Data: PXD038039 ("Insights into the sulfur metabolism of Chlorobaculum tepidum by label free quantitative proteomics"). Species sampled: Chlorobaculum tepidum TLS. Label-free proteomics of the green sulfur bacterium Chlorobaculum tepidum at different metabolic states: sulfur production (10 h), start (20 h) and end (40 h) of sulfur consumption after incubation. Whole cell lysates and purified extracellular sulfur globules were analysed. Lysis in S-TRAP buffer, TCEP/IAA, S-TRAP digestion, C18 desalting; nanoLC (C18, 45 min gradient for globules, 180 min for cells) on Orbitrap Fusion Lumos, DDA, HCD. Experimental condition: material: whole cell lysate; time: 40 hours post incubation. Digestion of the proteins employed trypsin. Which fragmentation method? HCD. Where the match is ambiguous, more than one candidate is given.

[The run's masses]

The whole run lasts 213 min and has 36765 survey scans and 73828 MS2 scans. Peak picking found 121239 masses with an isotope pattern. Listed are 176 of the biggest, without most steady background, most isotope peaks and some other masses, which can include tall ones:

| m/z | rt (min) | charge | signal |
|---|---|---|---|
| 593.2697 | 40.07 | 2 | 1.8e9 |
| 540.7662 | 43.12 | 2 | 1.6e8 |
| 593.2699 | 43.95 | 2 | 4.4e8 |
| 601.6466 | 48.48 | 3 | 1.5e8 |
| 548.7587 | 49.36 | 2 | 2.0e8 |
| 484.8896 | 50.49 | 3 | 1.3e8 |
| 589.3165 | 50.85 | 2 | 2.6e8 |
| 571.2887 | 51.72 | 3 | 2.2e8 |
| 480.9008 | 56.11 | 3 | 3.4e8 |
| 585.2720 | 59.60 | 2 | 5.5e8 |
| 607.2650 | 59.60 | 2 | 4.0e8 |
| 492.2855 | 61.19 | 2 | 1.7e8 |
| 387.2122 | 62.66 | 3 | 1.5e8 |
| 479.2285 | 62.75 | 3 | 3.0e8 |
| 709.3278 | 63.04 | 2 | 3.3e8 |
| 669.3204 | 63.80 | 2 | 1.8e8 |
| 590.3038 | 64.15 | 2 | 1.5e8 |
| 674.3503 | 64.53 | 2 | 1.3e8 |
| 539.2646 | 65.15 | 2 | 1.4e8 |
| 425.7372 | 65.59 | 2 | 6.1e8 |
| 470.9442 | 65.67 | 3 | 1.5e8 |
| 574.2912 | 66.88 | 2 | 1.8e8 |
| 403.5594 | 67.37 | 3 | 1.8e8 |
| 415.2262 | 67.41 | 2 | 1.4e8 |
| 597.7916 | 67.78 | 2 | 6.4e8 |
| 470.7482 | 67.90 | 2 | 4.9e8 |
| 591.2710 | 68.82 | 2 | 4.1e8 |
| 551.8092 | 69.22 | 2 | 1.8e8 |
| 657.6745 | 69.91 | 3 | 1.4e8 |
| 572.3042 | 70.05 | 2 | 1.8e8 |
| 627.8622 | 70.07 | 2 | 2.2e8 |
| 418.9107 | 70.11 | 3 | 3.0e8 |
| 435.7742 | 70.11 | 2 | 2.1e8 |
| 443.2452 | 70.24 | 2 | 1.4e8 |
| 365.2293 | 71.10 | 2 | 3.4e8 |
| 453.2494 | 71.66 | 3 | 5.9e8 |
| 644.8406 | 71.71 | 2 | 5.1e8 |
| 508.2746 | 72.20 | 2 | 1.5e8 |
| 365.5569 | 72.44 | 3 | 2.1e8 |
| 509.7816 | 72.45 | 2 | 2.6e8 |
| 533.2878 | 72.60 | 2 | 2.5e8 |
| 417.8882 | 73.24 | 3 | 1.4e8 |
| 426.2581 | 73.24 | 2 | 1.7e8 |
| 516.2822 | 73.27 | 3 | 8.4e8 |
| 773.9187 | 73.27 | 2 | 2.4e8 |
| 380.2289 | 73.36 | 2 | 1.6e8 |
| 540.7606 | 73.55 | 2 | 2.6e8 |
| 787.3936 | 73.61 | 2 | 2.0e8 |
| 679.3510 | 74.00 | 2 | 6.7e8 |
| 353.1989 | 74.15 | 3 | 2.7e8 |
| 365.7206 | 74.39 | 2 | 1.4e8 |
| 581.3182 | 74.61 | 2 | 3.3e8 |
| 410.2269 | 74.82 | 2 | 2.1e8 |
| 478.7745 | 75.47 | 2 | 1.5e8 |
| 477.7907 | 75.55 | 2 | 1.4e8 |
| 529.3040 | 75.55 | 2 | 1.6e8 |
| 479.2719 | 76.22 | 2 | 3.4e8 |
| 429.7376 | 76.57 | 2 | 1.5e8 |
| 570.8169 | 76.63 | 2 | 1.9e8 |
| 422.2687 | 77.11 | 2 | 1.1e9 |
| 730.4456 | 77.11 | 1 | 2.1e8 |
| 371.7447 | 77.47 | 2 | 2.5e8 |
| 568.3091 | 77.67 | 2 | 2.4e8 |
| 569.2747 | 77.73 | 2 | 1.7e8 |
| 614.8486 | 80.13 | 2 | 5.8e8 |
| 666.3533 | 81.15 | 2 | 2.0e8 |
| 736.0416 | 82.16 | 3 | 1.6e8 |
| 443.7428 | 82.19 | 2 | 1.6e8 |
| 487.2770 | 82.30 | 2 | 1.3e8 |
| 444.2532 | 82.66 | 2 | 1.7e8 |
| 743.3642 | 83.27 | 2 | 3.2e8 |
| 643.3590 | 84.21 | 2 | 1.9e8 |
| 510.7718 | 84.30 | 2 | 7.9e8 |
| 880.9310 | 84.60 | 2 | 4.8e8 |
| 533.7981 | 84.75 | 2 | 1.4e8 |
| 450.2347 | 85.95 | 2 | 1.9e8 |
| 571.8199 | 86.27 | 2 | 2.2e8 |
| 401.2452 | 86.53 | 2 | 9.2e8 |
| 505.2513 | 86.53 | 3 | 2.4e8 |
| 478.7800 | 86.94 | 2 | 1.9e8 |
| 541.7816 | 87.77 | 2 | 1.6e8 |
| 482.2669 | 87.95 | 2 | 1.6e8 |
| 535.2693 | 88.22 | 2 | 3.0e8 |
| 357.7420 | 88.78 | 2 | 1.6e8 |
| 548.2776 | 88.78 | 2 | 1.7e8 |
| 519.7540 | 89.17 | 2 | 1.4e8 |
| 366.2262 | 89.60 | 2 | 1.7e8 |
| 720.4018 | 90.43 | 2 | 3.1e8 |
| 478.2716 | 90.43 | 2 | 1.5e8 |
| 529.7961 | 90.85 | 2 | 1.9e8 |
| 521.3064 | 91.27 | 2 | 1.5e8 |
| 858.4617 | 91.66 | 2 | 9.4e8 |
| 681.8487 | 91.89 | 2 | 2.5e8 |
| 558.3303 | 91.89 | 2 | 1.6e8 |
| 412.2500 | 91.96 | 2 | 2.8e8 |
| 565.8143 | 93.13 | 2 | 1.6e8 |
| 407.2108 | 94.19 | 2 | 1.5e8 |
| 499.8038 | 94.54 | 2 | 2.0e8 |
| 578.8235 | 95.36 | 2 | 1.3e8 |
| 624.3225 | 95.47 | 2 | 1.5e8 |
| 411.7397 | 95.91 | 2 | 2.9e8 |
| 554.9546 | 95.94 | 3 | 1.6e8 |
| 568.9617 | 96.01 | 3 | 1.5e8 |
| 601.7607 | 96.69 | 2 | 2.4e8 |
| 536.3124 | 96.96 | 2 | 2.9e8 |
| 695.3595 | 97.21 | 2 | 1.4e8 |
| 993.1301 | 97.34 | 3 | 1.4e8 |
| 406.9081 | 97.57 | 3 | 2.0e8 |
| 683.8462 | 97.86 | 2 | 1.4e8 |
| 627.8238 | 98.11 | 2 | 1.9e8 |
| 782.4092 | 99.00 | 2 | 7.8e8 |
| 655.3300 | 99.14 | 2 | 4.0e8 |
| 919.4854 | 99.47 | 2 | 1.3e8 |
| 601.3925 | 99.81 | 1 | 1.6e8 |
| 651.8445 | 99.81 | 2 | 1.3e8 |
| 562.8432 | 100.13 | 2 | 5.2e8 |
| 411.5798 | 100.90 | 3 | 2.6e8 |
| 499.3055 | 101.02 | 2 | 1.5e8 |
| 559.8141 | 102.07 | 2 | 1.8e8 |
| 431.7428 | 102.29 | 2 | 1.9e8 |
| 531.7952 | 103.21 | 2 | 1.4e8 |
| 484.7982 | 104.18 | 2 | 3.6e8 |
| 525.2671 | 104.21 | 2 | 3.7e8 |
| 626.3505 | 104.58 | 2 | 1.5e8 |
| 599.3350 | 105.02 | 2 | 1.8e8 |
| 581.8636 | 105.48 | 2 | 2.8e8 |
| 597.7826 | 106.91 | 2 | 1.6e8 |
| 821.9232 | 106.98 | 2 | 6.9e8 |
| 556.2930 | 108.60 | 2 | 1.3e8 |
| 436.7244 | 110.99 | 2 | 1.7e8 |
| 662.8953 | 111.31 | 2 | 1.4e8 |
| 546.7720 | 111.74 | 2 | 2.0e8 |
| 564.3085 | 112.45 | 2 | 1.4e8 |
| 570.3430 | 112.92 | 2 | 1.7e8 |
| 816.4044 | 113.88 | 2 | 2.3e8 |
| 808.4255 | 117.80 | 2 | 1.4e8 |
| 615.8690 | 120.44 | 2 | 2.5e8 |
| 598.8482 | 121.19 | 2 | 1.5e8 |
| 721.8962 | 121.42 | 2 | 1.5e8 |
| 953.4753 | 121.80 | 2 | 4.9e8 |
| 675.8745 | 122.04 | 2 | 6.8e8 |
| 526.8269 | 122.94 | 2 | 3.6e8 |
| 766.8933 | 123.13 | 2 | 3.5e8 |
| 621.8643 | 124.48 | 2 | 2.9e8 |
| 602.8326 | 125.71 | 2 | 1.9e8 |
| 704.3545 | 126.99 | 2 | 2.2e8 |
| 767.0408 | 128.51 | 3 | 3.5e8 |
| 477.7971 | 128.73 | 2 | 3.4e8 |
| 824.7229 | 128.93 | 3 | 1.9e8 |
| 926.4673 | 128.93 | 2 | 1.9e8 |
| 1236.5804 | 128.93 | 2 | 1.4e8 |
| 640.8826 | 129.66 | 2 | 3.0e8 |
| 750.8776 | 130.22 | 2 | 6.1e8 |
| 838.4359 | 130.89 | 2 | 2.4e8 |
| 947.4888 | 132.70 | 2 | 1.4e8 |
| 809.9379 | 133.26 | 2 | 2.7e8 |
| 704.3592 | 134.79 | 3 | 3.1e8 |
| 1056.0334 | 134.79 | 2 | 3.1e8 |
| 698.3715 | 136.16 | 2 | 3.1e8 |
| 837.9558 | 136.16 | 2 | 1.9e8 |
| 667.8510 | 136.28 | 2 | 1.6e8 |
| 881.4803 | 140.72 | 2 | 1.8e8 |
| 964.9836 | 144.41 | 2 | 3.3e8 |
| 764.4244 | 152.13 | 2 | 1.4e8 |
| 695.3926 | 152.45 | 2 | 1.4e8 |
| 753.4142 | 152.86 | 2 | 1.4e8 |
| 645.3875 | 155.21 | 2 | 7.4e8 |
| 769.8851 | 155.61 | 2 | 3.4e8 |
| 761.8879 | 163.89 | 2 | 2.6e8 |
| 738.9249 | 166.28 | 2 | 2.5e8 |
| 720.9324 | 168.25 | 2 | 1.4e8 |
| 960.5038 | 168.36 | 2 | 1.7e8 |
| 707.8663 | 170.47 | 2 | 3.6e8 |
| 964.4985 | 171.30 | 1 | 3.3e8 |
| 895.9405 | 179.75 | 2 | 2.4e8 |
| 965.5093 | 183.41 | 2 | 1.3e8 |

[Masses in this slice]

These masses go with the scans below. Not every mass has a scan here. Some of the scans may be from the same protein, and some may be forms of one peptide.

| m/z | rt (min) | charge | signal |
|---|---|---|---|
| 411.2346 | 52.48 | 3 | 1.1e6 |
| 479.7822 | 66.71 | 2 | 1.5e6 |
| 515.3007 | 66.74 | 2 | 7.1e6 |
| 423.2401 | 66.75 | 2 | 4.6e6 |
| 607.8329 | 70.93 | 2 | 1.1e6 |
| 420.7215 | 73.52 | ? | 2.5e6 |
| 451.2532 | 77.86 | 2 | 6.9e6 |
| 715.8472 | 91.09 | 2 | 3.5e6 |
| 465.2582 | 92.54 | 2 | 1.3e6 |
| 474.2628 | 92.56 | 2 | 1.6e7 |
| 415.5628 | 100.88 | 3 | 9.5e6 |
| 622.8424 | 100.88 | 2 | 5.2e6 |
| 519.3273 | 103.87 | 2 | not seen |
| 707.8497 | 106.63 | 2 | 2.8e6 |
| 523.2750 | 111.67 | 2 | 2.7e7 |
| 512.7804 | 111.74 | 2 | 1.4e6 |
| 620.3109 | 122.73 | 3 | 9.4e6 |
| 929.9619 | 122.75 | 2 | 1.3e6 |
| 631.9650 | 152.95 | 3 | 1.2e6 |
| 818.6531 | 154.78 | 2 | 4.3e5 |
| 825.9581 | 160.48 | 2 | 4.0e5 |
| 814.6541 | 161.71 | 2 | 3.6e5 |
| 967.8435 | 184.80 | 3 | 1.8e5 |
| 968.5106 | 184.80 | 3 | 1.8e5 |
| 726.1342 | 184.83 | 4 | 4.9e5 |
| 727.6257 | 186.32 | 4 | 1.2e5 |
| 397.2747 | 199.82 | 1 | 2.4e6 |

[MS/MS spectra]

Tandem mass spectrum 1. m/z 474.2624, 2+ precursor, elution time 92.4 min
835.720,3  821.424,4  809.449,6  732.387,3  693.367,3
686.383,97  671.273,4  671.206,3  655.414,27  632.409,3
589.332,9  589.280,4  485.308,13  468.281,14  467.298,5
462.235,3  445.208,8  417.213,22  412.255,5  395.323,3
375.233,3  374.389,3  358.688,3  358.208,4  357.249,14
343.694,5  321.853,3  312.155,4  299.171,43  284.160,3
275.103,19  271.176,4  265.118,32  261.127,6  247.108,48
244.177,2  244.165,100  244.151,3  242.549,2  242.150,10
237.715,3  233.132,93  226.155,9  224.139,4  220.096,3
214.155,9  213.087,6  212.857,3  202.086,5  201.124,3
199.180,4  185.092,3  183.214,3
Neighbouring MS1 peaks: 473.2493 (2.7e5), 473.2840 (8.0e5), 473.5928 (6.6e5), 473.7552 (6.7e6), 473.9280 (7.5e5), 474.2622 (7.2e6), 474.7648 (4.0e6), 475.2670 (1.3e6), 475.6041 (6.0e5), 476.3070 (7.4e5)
Possible identities: {"EYGIQIPK": "98%"}
Source protein: 2-isopropylmalate synthase (leuA-2, Q8KAP9)
Interpreted peaks:
244.165	y2
357.249	y3
485.308	y4
655.414	y6
226.155	y2-H2O
467.298	y4-H2O
468.281	y4-NH3
275.103	b2-H2O
445.208	b4-H2O
265.118	a2
299.171	internal GIQ
412.255	internal GIQI
462.235	internal YGIQ

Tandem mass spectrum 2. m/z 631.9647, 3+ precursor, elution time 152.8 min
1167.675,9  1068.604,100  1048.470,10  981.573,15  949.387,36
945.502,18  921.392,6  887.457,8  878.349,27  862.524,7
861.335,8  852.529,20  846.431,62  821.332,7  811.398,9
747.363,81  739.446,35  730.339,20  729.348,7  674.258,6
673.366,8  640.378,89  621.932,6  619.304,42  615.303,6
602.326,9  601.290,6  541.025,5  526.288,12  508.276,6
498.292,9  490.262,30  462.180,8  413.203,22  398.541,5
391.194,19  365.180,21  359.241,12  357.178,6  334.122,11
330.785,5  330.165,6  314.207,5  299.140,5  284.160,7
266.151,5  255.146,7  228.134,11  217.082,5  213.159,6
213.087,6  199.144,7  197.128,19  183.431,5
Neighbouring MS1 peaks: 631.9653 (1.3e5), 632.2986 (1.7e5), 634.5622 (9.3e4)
Possible identities: {"WM[Oxidation]QPDFGAVVQEVTDR": "99%"}
Source protein: 2-isopropylmalate synthase (leuA-2, Q8KAP9)
Interpreted peaks:
391.194	y3
490.262	y4
619.304	y5
747.363	y6
846.431	y7
945.502	y8
334.122	b2
462.180	b3
674.258	b5
821.332	b6
878.349	b7
949.387	b8
601.290	y5-H2O
729.348	y6-H2O
730.339	y6-NH3
365.180	y6-H2O 2+
921.392	a8
199.144	internal VV
213.087	internal PD
217.082	internal TD
228.134	internal VQ
330.165	internal EVT
357.178	internal VQE

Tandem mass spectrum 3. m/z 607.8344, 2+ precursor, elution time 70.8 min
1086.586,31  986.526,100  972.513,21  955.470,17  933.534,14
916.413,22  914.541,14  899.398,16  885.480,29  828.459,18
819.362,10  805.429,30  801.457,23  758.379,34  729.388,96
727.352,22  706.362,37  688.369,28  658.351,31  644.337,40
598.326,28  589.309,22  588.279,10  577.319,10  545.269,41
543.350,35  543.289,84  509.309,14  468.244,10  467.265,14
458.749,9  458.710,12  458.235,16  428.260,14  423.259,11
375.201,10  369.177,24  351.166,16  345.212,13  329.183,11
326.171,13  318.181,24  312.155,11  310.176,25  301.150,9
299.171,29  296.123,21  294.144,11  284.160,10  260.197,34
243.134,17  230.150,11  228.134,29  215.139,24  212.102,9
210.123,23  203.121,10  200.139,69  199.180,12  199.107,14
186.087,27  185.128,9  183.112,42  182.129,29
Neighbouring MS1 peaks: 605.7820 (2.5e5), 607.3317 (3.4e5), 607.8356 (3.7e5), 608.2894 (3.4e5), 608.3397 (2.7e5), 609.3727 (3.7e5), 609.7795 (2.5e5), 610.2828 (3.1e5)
Possible identities: {"QVTGVAISPADR via the M+1 peak": "90%"}
Source protein: Fibronectin-binding protein, putative (CT0745, Q8KEE4)
Interpreted peaks:
458.235	y4
545.269	y5
658.351	y6
729.388	y7
828.459	y8
885.480	y9
986.526	y10
228.134	b2
329.183	b3
210.123	b2-H2O
312.155	b3-NH3
369.177	b4-NH3
467.265	b5-H2O
468.244	b5-NH3
200.139	a2
598.326	precursor-H2O 2+
Likely co-fragmented peptide: KGDLLVVNNSR, 2+, precursor 607.85. Ions: b3 301.150, y5 589.309, y6 688.369, y7 801.457, y8 914.541, y10 1086.586

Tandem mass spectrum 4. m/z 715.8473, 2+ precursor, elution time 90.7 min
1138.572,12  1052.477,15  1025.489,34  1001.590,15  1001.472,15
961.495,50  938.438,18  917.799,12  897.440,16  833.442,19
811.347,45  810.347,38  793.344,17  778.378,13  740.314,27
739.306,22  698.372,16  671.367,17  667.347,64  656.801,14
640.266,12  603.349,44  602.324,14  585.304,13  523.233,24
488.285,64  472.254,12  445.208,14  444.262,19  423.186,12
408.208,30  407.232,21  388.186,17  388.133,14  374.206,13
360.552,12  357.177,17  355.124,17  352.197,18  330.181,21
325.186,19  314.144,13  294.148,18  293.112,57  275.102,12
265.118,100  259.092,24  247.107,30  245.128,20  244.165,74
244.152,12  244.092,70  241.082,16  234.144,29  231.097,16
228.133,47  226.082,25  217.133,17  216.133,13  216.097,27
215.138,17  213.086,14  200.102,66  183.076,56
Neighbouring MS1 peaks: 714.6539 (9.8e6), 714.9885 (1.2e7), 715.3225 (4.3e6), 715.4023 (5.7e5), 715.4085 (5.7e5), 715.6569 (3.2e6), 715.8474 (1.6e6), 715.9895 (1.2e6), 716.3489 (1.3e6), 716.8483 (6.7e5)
Possible identities: {"EYIGATEPYLM[Oxidation]K": "99%"}
Source protein: 2-isopropylmalate synthase (leuA-2, Q8KAP9)
Interpreted peaks:
294.148	y2
407.232	y3
667.347	y5
897.440	y7
1025.489	y9
1138.572	y10
293.112	b2
603.349	y5-CH4SO
778.378	y6-H2O
833.442	y7-CH4SO
961.495	y9-CH4SO
275.102	b2-H2O
388.186	b3-H2O
445.208	b4-H2O
265.118	a2
374.206	internal PYL
Likely co-fragmented peptide: AQNEIEEEFNKATDDSSSK, 3+, precursor 714.66. Ions: b2 200.102, y2 234.144, b3 314.144, y4 408.208, y5 523.233, y7 739.306, y8 810.347, y9 938.438, y10 1052.477

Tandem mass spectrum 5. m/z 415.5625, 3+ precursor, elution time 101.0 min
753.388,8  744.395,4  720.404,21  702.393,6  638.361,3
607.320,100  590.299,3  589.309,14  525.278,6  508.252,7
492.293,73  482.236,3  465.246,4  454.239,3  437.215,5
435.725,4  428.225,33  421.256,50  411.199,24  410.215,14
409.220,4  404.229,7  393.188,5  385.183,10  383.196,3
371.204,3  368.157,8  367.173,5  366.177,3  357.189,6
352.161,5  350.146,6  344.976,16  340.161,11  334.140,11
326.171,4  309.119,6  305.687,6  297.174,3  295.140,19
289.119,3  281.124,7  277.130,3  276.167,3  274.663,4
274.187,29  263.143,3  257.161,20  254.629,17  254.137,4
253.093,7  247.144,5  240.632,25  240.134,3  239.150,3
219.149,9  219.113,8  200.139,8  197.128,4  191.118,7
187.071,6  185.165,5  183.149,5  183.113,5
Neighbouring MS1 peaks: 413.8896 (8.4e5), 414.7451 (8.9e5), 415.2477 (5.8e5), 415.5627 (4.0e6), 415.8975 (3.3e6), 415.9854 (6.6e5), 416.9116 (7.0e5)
Possible identities: {"AKGNGPLDAFVR": "99%"}
Source protein: 2-isopropylmalate synthase (leuA-2, Q8KAP9)
Interpreted peaks:
274.187	y2
421.256	y3
492.293	y4
607.320	y5
720.404	y6
200.139	b2
257.161	b3
371.204	b4
428.225	b5
525.278	b6
263.143	b6 2+
638.361	b7
753.388	b8
404.229	y3-NH3
589.309	y5-H2O
590.299	y5-NH3
702.393	y6-H2O
183.113	b2-NH3
239.150	b3-H2O
240.134	b3-NH3
410.215	b5-H2O
411.199	b5-NH3
508.252	b6-NH3
254.137	b6-H2O 2+
254.629	b6-NH3 2+
187.071	internal DA
191.118	internal AF-CO
219.113	internal AF
219.149	internal FV-CO
247.144	internal FV
326.171	internal PLD
334.140	internal DAF
357.189	internal KGNG

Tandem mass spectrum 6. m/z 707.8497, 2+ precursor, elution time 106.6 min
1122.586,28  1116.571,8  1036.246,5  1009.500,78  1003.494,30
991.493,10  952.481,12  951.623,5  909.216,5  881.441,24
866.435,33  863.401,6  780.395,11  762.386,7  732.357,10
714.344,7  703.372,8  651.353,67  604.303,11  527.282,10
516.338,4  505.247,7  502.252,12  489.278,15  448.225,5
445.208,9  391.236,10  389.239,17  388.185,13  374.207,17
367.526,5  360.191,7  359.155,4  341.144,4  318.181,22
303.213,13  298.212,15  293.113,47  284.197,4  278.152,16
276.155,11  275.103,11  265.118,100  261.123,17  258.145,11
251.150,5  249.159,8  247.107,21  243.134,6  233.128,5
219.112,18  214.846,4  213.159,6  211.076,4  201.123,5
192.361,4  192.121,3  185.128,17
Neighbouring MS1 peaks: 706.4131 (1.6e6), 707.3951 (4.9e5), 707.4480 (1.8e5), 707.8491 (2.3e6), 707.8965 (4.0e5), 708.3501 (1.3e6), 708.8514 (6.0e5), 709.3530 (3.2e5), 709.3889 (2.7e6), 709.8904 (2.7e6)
Relative to scan 4, this peptide measures about 16.00 Da lighter. The peaks in common include scan 4's b2. Shifted by that mass: that scan's y2 to 278.152, y3 to 391.236, y5 to 651.353, y7 to 881.441, y9 to 1009.500.
Possible identities: {"EYIGATEPYLMK": "99%"}
Source protein: 2-isopropylmalate synthase (leuA-2, Q8KAP9)
Interpreted peaks:
278.152	y2
391.236	y3
651.353	y5
780.395	y6
881.441	y7
952.481	y8
1009.500	y9
1122.586	y10
293.113	b2
374.207	y3-NH3
762.386	y6-H2O
991.493	y9-H2O
275.103	b2-H2O
388.185	b3-H2O
445.208	b4-H2O
265.118	a2
233.128	internal PY-CO
261.123	internal PY
359.155	internal GATE
505.247	internal PYLM

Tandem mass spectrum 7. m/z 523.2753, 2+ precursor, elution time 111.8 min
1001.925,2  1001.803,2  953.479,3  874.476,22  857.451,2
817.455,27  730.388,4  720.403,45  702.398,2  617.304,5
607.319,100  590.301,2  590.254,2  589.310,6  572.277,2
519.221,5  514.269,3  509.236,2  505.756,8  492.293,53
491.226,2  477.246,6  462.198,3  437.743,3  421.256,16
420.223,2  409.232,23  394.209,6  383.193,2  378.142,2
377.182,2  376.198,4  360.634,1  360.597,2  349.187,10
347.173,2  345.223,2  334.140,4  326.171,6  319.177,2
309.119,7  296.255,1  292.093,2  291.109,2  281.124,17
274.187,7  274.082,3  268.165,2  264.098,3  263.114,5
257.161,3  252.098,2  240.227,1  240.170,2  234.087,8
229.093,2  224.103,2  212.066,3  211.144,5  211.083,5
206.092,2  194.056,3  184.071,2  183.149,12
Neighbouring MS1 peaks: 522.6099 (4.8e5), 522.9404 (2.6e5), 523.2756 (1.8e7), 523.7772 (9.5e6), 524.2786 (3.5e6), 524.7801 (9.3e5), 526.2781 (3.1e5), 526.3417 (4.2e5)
Compared with scan 5, this peptide measures about 199.13 Da lighter. The peaks in common include that scan's y2, y3, y4, y5 and y6. Shifted by that mass: scan 5's b5 to 229.093 (b3 here).
Possible identities: {"GNGPLDAFVR": "99%"}
Source protein: 2-isopropylmalate synthase (leuA-2, Q8KAP9)
Interpreted peaks:
274.187	y2
421.256	y3
492.293	y4
607.319	y5
720.403	y6
817.455	y7
409.232	y7 2+
874.476	y8
437.743	y8 2+
229.093	b3
257.161	y2-NH3
589.310	y5-H2O
702.398	y6-H2O
857.451	y8-NH3
211.083	b3-H2O
212.066	b3-NH3
309.119	b4-NH3
514.269	precursor-H2O 2+
183.149	internal PL-CO
211.144	internal PL
268.165	internal GPL
326.171	internal PLD
334.140	internal DAF
383.193	internal GPLD

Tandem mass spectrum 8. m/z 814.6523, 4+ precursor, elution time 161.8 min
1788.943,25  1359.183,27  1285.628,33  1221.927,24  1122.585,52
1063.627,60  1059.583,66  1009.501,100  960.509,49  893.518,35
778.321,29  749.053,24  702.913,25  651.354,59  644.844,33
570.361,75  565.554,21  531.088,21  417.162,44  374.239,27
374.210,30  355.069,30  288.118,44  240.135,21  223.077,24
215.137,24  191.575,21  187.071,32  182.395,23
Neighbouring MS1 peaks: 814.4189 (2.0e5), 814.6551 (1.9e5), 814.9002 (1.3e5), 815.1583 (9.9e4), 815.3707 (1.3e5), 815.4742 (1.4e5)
Possible identities: {"TGEELSAEQIHELFQKEYIGATEPYLMK via the M+1 peak": "55%"}
Source protein: 2-isopropylmalate synthase (leuA-2, Q8KAP9), if the peptide is right
Interpreted peaks:
651.354	y5
1009.501	y9
1122.585	y10
288.118	b3
417.162	b4
374.210	y3-NH3

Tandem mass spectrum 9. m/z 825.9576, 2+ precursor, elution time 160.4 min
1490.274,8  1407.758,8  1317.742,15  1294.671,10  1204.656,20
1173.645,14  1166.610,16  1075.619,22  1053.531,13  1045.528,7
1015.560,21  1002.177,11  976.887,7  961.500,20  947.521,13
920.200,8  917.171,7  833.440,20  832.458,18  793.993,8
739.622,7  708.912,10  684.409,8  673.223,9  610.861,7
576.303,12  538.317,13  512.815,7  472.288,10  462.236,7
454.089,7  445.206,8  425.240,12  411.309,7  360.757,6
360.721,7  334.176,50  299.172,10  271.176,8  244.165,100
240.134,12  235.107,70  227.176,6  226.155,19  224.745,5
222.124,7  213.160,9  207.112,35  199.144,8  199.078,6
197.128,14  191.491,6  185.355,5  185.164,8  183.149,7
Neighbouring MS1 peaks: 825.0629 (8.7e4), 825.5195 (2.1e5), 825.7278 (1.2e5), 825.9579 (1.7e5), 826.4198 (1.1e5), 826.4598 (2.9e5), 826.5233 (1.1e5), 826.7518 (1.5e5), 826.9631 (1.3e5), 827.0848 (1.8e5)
Possible identities: {"AYVLEKEYGIQIPK": "99%"}
Source protein: 2-isopropylmalate synthase (leuA-2, Q8KAP9)
Interpreted peaks:
244.165	y2
947.521	y8
1075.619	y9
538.317	y9 2+
1204.656	y10
1317.742	y11
708.912	y12 2+
235.107	b2
334.176	b3
576.303	b5
833.440	b7
1053.531	b9
1166.610	b10
1294.671	b11
1407.758	b12
226.155	y2-H2O
207.112	a2
185.164	internal VL-CO
213.160	internal VL
299.172	internal GIQ
462.236	internal YGIQ

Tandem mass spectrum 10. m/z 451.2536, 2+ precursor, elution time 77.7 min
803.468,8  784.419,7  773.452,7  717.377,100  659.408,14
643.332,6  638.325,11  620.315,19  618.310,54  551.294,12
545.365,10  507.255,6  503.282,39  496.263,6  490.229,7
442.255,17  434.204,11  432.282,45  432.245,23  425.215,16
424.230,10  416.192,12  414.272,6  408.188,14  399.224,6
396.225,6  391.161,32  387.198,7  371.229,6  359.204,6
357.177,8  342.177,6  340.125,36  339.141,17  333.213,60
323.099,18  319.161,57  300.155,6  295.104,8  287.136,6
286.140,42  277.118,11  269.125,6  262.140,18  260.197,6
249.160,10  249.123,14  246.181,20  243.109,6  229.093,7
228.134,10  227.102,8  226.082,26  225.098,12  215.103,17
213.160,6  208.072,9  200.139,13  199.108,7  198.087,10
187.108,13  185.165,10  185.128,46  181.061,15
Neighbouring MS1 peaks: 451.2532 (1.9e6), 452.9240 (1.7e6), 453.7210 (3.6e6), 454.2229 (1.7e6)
Possible identities: {"AIVDALGDK": "99%"}
Source protein: Imidazoleglycerol-phosphate dehydratase (hisB, Q8KEF4)
Interpreted peaks:
262.140	y2
319.161	y3
432.245	y4
503.282	y5
618.310	y6
717.377	y7
185.128	b2
399.224	b4
371.229	a4
286.140	internal VDA
300.155	internal DAL
357.177	internal DALG

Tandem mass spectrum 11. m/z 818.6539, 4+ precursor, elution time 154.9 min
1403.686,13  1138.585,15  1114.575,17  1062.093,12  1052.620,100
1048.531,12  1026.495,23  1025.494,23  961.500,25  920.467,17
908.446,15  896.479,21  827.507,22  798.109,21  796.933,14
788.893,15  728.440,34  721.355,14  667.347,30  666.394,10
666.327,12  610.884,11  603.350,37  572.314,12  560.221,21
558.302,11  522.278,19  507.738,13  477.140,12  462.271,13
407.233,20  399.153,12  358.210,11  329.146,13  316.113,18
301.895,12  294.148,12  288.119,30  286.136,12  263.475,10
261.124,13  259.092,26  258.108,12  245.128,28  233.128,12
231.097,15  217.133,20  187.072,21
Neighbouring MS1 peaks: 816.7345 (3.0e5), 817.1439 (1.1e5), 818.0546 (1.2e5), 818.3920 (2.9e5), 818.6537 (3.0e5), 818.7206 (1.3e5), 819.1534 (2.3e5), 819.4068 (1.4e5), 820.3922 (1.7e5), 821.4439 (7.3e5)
Possible identities: {"TGEELSAEQIHELFQKEYIGATEPYLM[Oxidation]K via the M+1 peak": "60%"}
Source protein: 2-isopropylmalate synthase (leuA-2, Q8KAP9), if the peptide is right
Interpreted peaks:
294.148	y2
407.233	y3
667.347	y5
1025.494	y9
1138.585	y10
288.119	b3
603.350	y5-CH4SO
961.500	y9-CH4SO
908.446	y15-H2O 2+
399.153	b4-H2O
1026.495	y9 M+1

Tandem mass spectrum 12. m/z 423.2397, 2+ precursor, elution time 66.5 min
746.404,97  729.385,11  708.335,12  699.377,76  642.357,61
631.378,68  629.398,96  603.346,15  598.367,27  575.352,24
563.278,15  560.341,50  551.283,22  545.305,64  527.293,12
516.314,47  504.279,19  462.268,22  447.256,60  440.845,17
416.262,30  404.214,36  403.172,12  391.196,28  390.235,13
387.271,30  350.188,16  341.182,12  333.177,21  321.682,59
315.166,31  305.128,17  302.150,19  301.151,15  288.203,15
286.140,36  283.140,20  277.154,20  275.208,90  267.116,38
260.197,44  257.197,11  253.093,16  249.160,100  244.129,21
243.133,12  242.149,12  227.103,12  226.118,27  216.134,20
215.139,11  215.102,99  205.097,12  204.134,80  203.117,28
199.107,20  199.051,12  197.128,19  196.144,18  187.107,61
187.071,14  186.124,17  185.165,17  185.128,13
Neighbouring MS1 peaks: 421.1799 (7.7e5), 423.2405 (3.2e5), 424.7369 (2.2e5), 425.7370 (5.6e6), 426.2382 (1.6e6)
Possible identities: {"VDALGDKK": "99%"}
Source protein: Imidazoleglycerol-phosphate dehydratase (hisB, Q8KEF4)
Interpreted peaks:
275.208	y2
390.235	y3
447.256	y4
560.341	y5
631.378	y6
746.404	y7
215.102	b2
286.140	b3
350.188	b7 2+
257.197	y2-H2O
729.385	y7-NH3
341.182	b7-H2O 2+
187.107	a2
242.149	internal ALG
301.151	internal GDK

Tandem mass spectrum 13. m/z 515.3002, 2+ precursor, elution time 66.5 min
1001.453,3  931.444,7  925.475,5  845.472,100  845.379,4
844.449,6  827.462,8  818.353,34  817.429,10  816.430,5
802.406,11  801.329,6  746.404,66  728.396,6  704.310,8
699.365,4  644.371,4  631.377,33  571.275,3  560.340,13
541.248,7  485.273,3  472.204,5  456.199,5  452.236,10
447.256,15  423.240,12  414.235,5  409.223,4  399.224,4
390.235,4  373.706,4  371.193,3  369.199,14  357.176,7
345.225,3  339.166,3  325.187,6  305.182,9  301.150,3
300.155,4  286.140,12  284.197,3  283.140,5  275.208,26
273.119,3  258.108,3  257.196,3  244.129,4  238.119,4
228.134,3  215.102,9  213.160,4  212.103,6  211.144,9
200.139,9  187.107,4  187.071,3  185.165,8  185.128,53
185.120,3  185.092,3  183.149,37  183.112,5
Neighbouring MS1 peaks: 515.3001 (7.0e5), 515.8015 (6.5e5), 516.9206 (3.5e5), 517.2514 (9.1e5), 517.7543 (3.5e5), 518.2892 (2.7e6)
Compared with scan 10, this peptide measures about 128.09 Da heavier. Recurring here: that scan's b2 and b4. Moved by the same mass: scan 10's y2 to 390.235 (y3 here), y3 to 447.256 (y4 here), y4 to 560.340 (y5 here), y5 to 631.377 (y6 here), y6 to 746.404 (y7 here).
Possible identities: {"AIVDALGDKK": "99%"}
Source protein: Imidazoleglycerol-phosphate dehydratase (hisB, Q8KEF4)
Interpreted peaks:
275.208	y2
390.235	y3
447.256	y4
560.340	y5
631.377	y6
746.404	y7
373.706	y7 2+
845.472	y8
423.240	y8 2+
185.128	b2
284.197	b3
399.224	b4
257.196	y2-H2O
728.396	y7-H2O
827.462	y8-H2O
414.235	y8-H2O 2+
185.165	internal IV-CO
187.071	internal DA
187.107	internal VD-CO
213.160	internal IV
215.102	internal VD
244.129	internal DK
286.140	internal VDA
300.155	internal DAL
301.150	internal GDK
357.176	internal DALG

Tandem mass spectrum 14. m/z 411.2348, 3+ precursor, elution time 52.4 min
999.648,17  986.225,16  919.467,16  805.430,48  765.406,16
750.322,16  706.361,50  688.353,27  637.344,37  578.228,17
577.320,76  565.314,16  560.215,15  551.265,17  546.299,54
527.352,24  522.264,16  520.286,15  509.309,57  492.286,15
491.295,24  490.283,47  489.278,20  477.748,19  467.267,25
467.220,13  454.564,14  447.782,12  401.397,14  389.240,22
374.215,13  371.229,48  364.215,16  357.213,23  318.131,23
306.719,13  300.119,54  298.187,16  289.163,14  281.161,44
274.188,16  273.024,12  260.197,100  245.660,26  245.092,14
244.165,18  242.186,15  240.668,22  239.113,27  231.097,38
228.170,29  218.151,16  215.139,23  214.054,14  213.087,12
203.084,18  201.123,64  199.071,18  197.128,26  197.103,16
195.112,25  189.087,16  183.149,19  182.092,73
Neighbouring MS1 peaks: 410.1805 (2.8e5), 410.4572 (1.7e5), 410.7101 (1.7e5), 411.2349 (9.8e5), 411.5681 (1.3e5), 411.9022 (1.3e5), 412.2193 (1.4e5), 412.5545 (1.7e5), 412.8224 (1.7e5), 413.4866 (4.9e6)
Possible identities: {"QAVKVESTEIK": "99%"}
Source protein: Imidazoleglycerol-phosphate dehydratase (hisB, Q8KEF4)
Interpreted peaks:
260.197	y2
389.240	y3
490.283	y4
577.320	y5
289.163	y5 2+
706.361	y6
805.430	y7
467.267	y8 2+
242.186	y2-H2O
371.229	y3-H2O
688.353	y6-H2O
182.092	b2-H2O
281.161	b3-H2O
509.309	b5-NH3
477.748	b9-H2O 2+
300.119	internal EST-H2O
318.131	internal EST
357.213	internal KVE

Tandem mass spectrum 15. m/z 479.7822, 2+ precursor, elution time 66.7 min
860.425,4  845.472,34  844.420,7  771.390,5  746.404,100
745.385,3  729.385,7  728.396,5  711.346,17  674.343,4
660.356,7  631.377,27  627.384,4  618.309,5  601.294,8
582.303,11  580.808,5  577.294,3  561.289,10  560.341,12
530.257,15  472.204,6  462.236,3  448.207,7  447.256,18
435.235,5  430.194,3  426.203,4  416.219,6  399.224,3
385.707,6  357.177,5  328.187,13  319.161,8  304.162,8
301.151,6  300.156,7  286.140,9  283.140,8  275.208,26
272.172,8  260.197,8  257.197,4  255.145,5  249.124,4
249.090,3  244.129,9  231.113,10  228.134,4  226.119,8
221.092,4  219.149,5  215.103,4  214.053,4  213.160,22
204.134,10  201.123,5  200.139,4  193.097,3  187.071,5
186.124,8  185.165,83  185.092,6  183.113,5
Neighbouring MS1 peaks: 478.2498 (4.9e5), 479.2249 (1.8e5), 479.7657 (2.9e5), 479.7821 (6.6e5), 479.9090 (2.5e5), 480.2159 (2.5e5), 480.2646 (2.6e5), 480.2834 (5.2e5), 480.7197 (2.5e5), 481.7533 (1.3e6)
Against scan 13, the neutral mass is about 71.04 Da lighter. The two peak together, so the shorter may have broken off the longer in the ion source. Shared peaks include scan 13's y2, y4, y5, y6, y7 and y8. Moved by the same mass: that scan's b3 to 213.160 (b2 here), b4 to 328.187 (b3 here).
Possible identities: {"IVDALGDKK": "99%"}
Source protein: Imidazoleglycerol-phosphate dehydratase (hisB, Q8KEF4)
Interpreted peaks:
275.208	y2
447.256	y4
560.341	y5
631.377	y6
746.404	y7
845.472	y8
213.160	b2
328.187	b3
399.224	b4
257.197	y2-H2O
728.396	y7-H2O
729.385	y7-NH3
185.165	a2
187.071	internal DA
215.103	internal VD
244.129	internal DK
286.140	internal VDA
300.156	internal DAL
301.151	internal GDK
357.177	internal DALG

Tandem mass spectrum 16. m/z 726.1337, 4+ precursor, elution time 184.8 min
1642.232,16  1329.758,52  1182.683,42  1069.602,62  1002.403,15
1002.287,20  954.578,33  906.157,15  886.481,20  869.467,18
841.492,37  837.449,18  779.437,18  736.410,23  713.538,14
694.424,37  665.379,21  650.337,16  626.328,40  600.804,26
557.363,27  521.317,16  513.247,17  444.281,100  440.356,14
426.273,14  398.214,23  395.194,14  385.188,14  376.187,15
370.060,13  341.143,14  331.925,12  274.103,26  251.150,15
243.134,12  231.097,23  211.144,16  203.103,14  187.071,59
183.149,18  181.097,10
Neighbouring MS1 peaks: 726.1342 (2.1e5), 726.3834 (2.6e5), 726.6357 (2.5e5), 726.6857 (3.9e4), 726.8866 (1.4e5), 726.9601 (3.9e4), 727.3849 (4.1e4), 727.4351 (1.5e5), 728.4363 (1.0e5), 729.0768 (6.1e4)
Possible identities: {"ADSPGRPLQYGTTEVFLDLFHLPSLK": "90%"}
Source protein: Segregation and condensation protein B (scpB, Q8KF54)
Interpreted peaks:
444.281	y4
557.363	y5
694.424	y6
841.492	y7
954.578	y8
1069.602	y9
1182.683	y10
1329.758	y11
665.379	y11 2+
779.437	y13 2+
187.071	b2
274.103	b3
426.273	y4-H2O
183.149	internal PL-CO
203.103	internal TT
211.144	internal PL
231.097	internal TE
251.150	internal HL
376.187	internal EVF
398.214	internal SPGR
513.247	internal DLFH
521.317	internal PGRPL

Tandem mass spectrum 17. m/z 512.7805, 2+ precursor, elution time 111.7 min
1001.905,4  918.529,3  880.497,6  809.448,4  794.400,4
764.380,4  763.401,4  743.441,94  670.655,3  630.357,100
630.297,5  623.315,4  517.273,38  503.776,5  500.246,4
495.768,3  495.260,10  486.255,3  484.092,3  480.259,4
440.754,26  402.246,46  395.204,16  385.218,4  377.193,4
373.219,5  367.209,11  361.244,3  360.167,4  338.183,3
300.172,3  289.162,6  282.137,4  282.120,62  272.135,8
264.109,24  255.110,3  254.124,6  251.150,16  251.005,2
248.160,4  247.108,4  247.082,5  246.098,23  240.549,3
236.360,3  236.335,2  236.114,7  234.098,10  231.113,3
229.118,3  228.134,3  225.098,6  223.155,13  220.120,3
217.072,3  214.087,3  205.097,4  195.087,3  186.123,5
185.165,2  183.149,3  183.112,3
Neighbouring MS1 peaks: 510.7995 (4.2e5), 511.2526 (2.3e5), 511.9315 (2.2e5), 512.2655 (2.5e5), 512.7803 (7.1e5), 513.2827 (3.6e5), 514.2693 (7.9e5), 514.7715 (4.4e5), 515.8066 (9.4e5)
Possible identities: {"HSGIDVQLR": "65%"}
Source protein: Imidazoleglycerol-phosphate dehydratase (hisB, Q8KEF4), if the peptide is right
Interpreted peaks:
630.357	y5
743.441	y6
225.098	b2
282.120	b3
395.204	b4
264.109	b3-H2O
377.193	b4-H2O
254.124	a3
367.209	a4
503.776	precursor-H2O 2+
228.134	internal VQ
229.118	internal ID

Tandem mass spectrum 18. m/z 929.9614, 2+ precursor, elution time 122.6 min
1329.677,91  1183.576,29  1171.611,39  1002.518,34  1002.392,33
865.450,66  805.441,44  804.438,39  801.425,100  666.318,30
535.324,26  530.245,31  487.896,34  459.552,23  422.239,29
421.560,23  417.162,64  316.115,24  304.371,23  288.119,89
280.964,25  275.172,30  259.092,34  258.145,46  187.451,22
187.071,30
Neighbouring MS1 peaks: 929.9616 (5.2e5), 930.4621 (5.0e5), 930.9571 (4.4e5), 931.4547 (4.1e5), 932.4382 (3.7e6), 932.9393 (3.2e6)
Possible identities: {"TGEELSAEQIHELFQK": "99%"}
Source protein: 2-isopropylmalate synthase (leuA-2, Q8KAP9)
Interpreted peaks:
275.172	y2
422.239	y3
535.324	y4
801.425	y6
1171.611	y9
1329.677	y11
288.119	b3
417.162	b4
530.245	b5
258.145	y2-NH3
187.071	internal GE
259.092	internal EE
316.115	internal GEE

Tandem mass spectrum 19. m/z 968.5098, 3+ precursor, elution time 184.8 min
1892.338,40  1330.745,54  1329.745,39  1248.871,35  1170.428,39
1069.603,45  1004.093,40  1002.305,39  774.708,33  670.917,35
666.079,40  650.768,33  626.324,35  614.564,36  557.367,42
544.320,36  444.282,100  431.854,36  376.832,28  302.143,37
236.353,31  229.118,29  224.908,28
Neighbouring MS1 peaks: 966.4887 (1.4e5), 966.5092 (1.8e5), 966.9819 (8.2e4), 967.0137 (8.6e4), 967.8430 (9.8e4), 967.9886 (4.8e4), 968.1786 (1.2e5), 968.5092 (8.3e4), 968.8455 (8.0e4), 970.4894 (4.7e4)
Possible identities: {"ADSPGRPLQYGTTEVFLDLFHLPSLK via the M+2 peak": "60%"}
Source protein: Segregation and condensation protein B (scpB, Q8KF54), if the peptide is right
Interpreted peaks:
444.282	y4
557.367	y5
1069.603	y9
1329.745	y11
1330.745	y11 M+1

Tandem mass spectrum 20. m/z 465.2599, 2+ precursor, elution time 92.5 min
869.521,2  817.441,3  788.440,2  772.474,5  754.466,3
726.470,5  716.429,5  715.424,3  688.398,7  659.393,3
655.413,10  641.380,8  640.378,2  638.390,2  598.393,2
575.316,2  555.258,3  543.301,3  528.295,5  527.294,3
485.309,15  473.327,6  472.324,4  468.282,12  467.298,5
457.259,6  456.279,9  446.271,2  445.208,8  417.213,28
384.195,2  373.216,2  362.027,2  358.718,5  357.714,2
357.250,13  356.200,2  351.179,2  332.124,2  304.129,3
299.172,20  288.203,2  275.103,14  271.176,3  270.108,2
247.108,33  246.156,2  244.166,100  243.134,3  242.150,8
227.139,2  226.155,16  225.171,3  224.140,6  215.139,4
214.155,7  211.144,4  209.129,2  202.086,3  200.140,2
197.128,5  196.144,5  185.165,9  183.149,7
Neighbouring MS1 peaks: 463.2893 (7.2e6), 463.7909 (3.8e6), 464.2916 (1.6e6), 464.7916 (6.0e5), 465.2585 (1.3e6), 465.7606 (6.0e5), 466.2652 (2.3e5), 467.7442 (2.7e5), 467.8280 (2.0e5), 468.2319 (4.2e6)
Against scan 1, the neutral mass is about 18.00 Da lighter. Shared peaks include scan 1's y2, y3, y4 and y6.
Possible identities: {"[Glu->pyro-Glu]-EYGIQIPK": "75%"}
Source protein: 2-isopropylmalate synthase (leuA-2, Q8KAP9), if the peptide is right
Interpreted peaks:
244.166	y2
357.250	y3
485.309	y4
598.393	y5
655.413	y6
275.103	b2
332.124	b3
445.208	b4
226.155	y2-H2O
227.139	y2-NH3
467.298	y4-H2O
468.282	y4-NH3
638.390	y6-NH3
555.258	b5-H2O
247.108	a2
304.129	a3
417.213	a4
183.149	internal IP-CO
211.144	internal IP
214.155	internal IQ-CO
242.150	internal IQ
299.172	internal GIQ

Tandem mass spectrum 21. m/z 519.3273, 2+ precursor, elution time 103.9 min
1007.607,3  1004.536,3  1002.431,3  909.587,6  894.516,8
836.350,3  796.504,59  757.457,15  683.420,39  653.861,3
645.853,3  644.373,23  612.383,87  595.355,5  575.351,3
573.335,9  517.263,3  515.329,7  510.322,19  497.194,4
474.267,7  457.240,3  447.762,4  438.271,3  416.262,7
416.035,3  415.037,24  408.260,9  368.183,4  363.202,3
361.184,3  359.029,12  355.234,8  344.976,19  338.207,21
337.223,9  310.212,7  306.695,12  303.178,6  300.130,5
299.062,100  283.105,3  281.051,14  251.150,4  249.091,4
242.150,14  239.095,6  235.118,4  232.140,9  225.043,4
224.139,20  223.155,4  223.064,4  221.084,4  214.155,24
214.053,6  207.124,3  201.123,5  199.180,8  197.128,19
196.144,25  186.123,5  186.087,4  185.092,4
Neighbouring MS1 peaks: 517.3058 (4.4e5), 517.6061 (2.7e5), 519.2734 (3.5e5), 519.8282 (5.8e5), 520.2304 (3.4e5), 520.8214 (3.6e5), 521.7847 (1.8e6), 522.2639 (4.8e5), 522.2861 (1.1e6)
Possible identities: {"QLLAPVIQR": "99%"}
Source protein: Segregation and condensation protein B (scpB, Q8KF54)
Interpreted peaks:
303.178	y2
416.262	y3
515.329	y4
612.383	y5
306.695	y5 2+
683.420	y6
796.504	y7
909.587	y8
242.150	b2
355.234	b3
595.355	y5-NH3
224.139	b2-H2O
337.223	b3-H2O
338.207	b3-NH3
408.260	b4-H2O
214.155	a2
510.322	precursor-H2O 2+
197.128	internal PV
310.212	internal PVI
438.271	internal PVIQ

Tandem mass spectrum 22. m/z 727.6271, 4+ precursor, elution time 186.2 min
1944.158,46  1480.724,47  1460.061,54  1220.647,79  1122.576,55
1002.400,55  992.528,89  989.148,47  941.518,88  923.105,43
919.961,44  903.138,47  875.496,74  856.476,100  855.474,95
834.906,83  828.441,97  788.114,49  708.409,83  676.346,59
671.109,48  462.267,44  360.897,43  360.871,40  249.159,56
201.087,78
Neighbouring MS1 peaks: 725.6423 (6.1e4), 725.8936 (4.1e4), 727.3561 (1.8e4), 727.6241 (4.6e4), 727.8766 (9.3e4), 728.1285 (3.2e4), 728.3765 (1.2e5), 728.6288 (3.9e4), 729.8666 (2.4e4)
Possible identities: {"AEFQRPVIQGLSTEMVEHFFVSLSR": "99%"}
Source protein: Imidazoleglycerol-phosphate dehydratase (hisB, Q8KEF4)
Interpreted peaks:
462.267	y4
708.409	y6
855.474	y7
992.528	y8
1220.647	y10
676.346	y11 2+
1480.724	y12
834.906	y14 2+
919.961	y16 2+
903.138	y23 3+
201.087	b2
828.441	b7
941.518	b8
856.476	y7 M+1

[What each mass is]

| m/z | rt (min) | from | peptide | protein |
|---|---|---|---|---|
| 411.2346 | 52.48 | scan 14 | QAVKVESTEIK | hisB |
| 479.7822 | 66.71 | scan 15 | IVDALGDKK | hisB |
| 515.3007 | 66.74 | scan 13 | AIVDALGDKK | hisB |
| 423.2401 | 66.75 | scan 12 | VDALGDKK | hisB |
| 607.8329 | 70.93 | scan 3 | QVTGVAISPADR via the M+1 peak | Fibronectin-binding protein, putative (Q8KEE4) |
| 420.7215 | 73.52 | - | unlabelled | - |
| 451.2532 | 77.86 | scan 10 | AIVDALGDK | hisB |
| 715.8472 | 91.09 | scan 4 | EYIGATEPYLM[Oxidation]K | leuA-2 |
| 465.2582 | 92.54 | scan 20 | [Glu->pyro-Glu]-EYGIQIPK (uncertain) | leuA-2, if the peptide is right |
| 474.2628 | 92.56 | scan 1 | EYGIQIPK | leuA-2 |
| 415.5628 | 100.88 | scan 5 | AKGNGPLDAFVR | leuA-2 |
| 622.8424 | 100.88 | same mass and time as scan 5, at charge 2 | AKGNGPLDAFVR | leuA-2 |
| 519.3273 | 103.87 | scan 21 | QLLAPVIQR | scpB |
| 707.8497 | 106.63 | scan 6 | EYIGATEPYLMK | leuA-2 |
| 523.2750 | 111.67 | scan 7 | GNGPLDAFVR | leuA-2 |
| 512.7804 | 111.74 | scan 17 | HSGIDVQLR (uncertain) | hisB, if the peptide is right |
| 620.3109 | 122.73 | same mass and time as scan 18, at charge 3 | TGEELSAEQIHELFQK | leuA-2 |
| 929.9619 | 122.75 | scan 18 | TGEELSAEQIHELFQK | leuA-2 |
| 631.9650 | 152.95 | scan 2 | WM[Oxidation]QPDFGAVVQEVTDR | leuA-2 |
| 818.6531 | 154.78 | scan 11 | TGEELSAEQIHELFQKEYIGATEPYLM[Oxidation]K via the M+1 peak (uncertain) | leuA-2, if the peptide is right |
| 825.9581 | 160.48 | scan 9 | AYVLEKEYGIQIPK | leuA-2 |
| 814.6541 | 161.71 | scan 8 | TGEELSAEQIHELFQKEYIGATEPYLMK via the M+1 peak (uncertain) | leuA-2, if the peptide is right |
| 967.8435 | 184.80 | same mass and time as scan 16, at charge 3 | ADSPGRPLQYGTTEVFLDLFHLPSLK | scpB |
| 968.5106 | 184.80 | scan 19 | ADSPGRPLQYGTTEVFLDLFHLPSLK via the M+2 peak (uncertain) | scpB, if the peptide is right |
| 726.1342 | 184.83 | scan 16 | ADSPGRPLQYGTTEVFLDLFHLPSLK | scpB |
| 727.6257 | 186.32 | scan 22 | AEFQRPVIQGLSTEMVEHFFVSLSR | hisB |
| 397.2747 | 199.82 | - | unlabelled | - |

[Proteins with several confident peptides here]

- Scans 1, 2, 4, 5, 6, 7, 9 and 18: 7 peptides of 2-isopropylmalate synthase (leuA-2, Q8KAP9). These scans cover residues 389-446 and 482-493 of its 562 residues. Scans 8, 11 and 20 may belong here too.
- Scans 10, 12, 13, 14, 15 and 22: 6 peptides of Imidazoleglycerol-phosphate dehydratase (hisB, Q8KEF4). These scans cover residues 79-88, 121-145 and 178-188 of its 194 residues. Scan 17 may belong here too.
- Scans 16 and 21: 2 peptides of Segregation and condensation protein B (scpB, Q8KF54). These scans cover residues 82-90 and 141-166 of its 209 residues. Scan 19 may belong here too.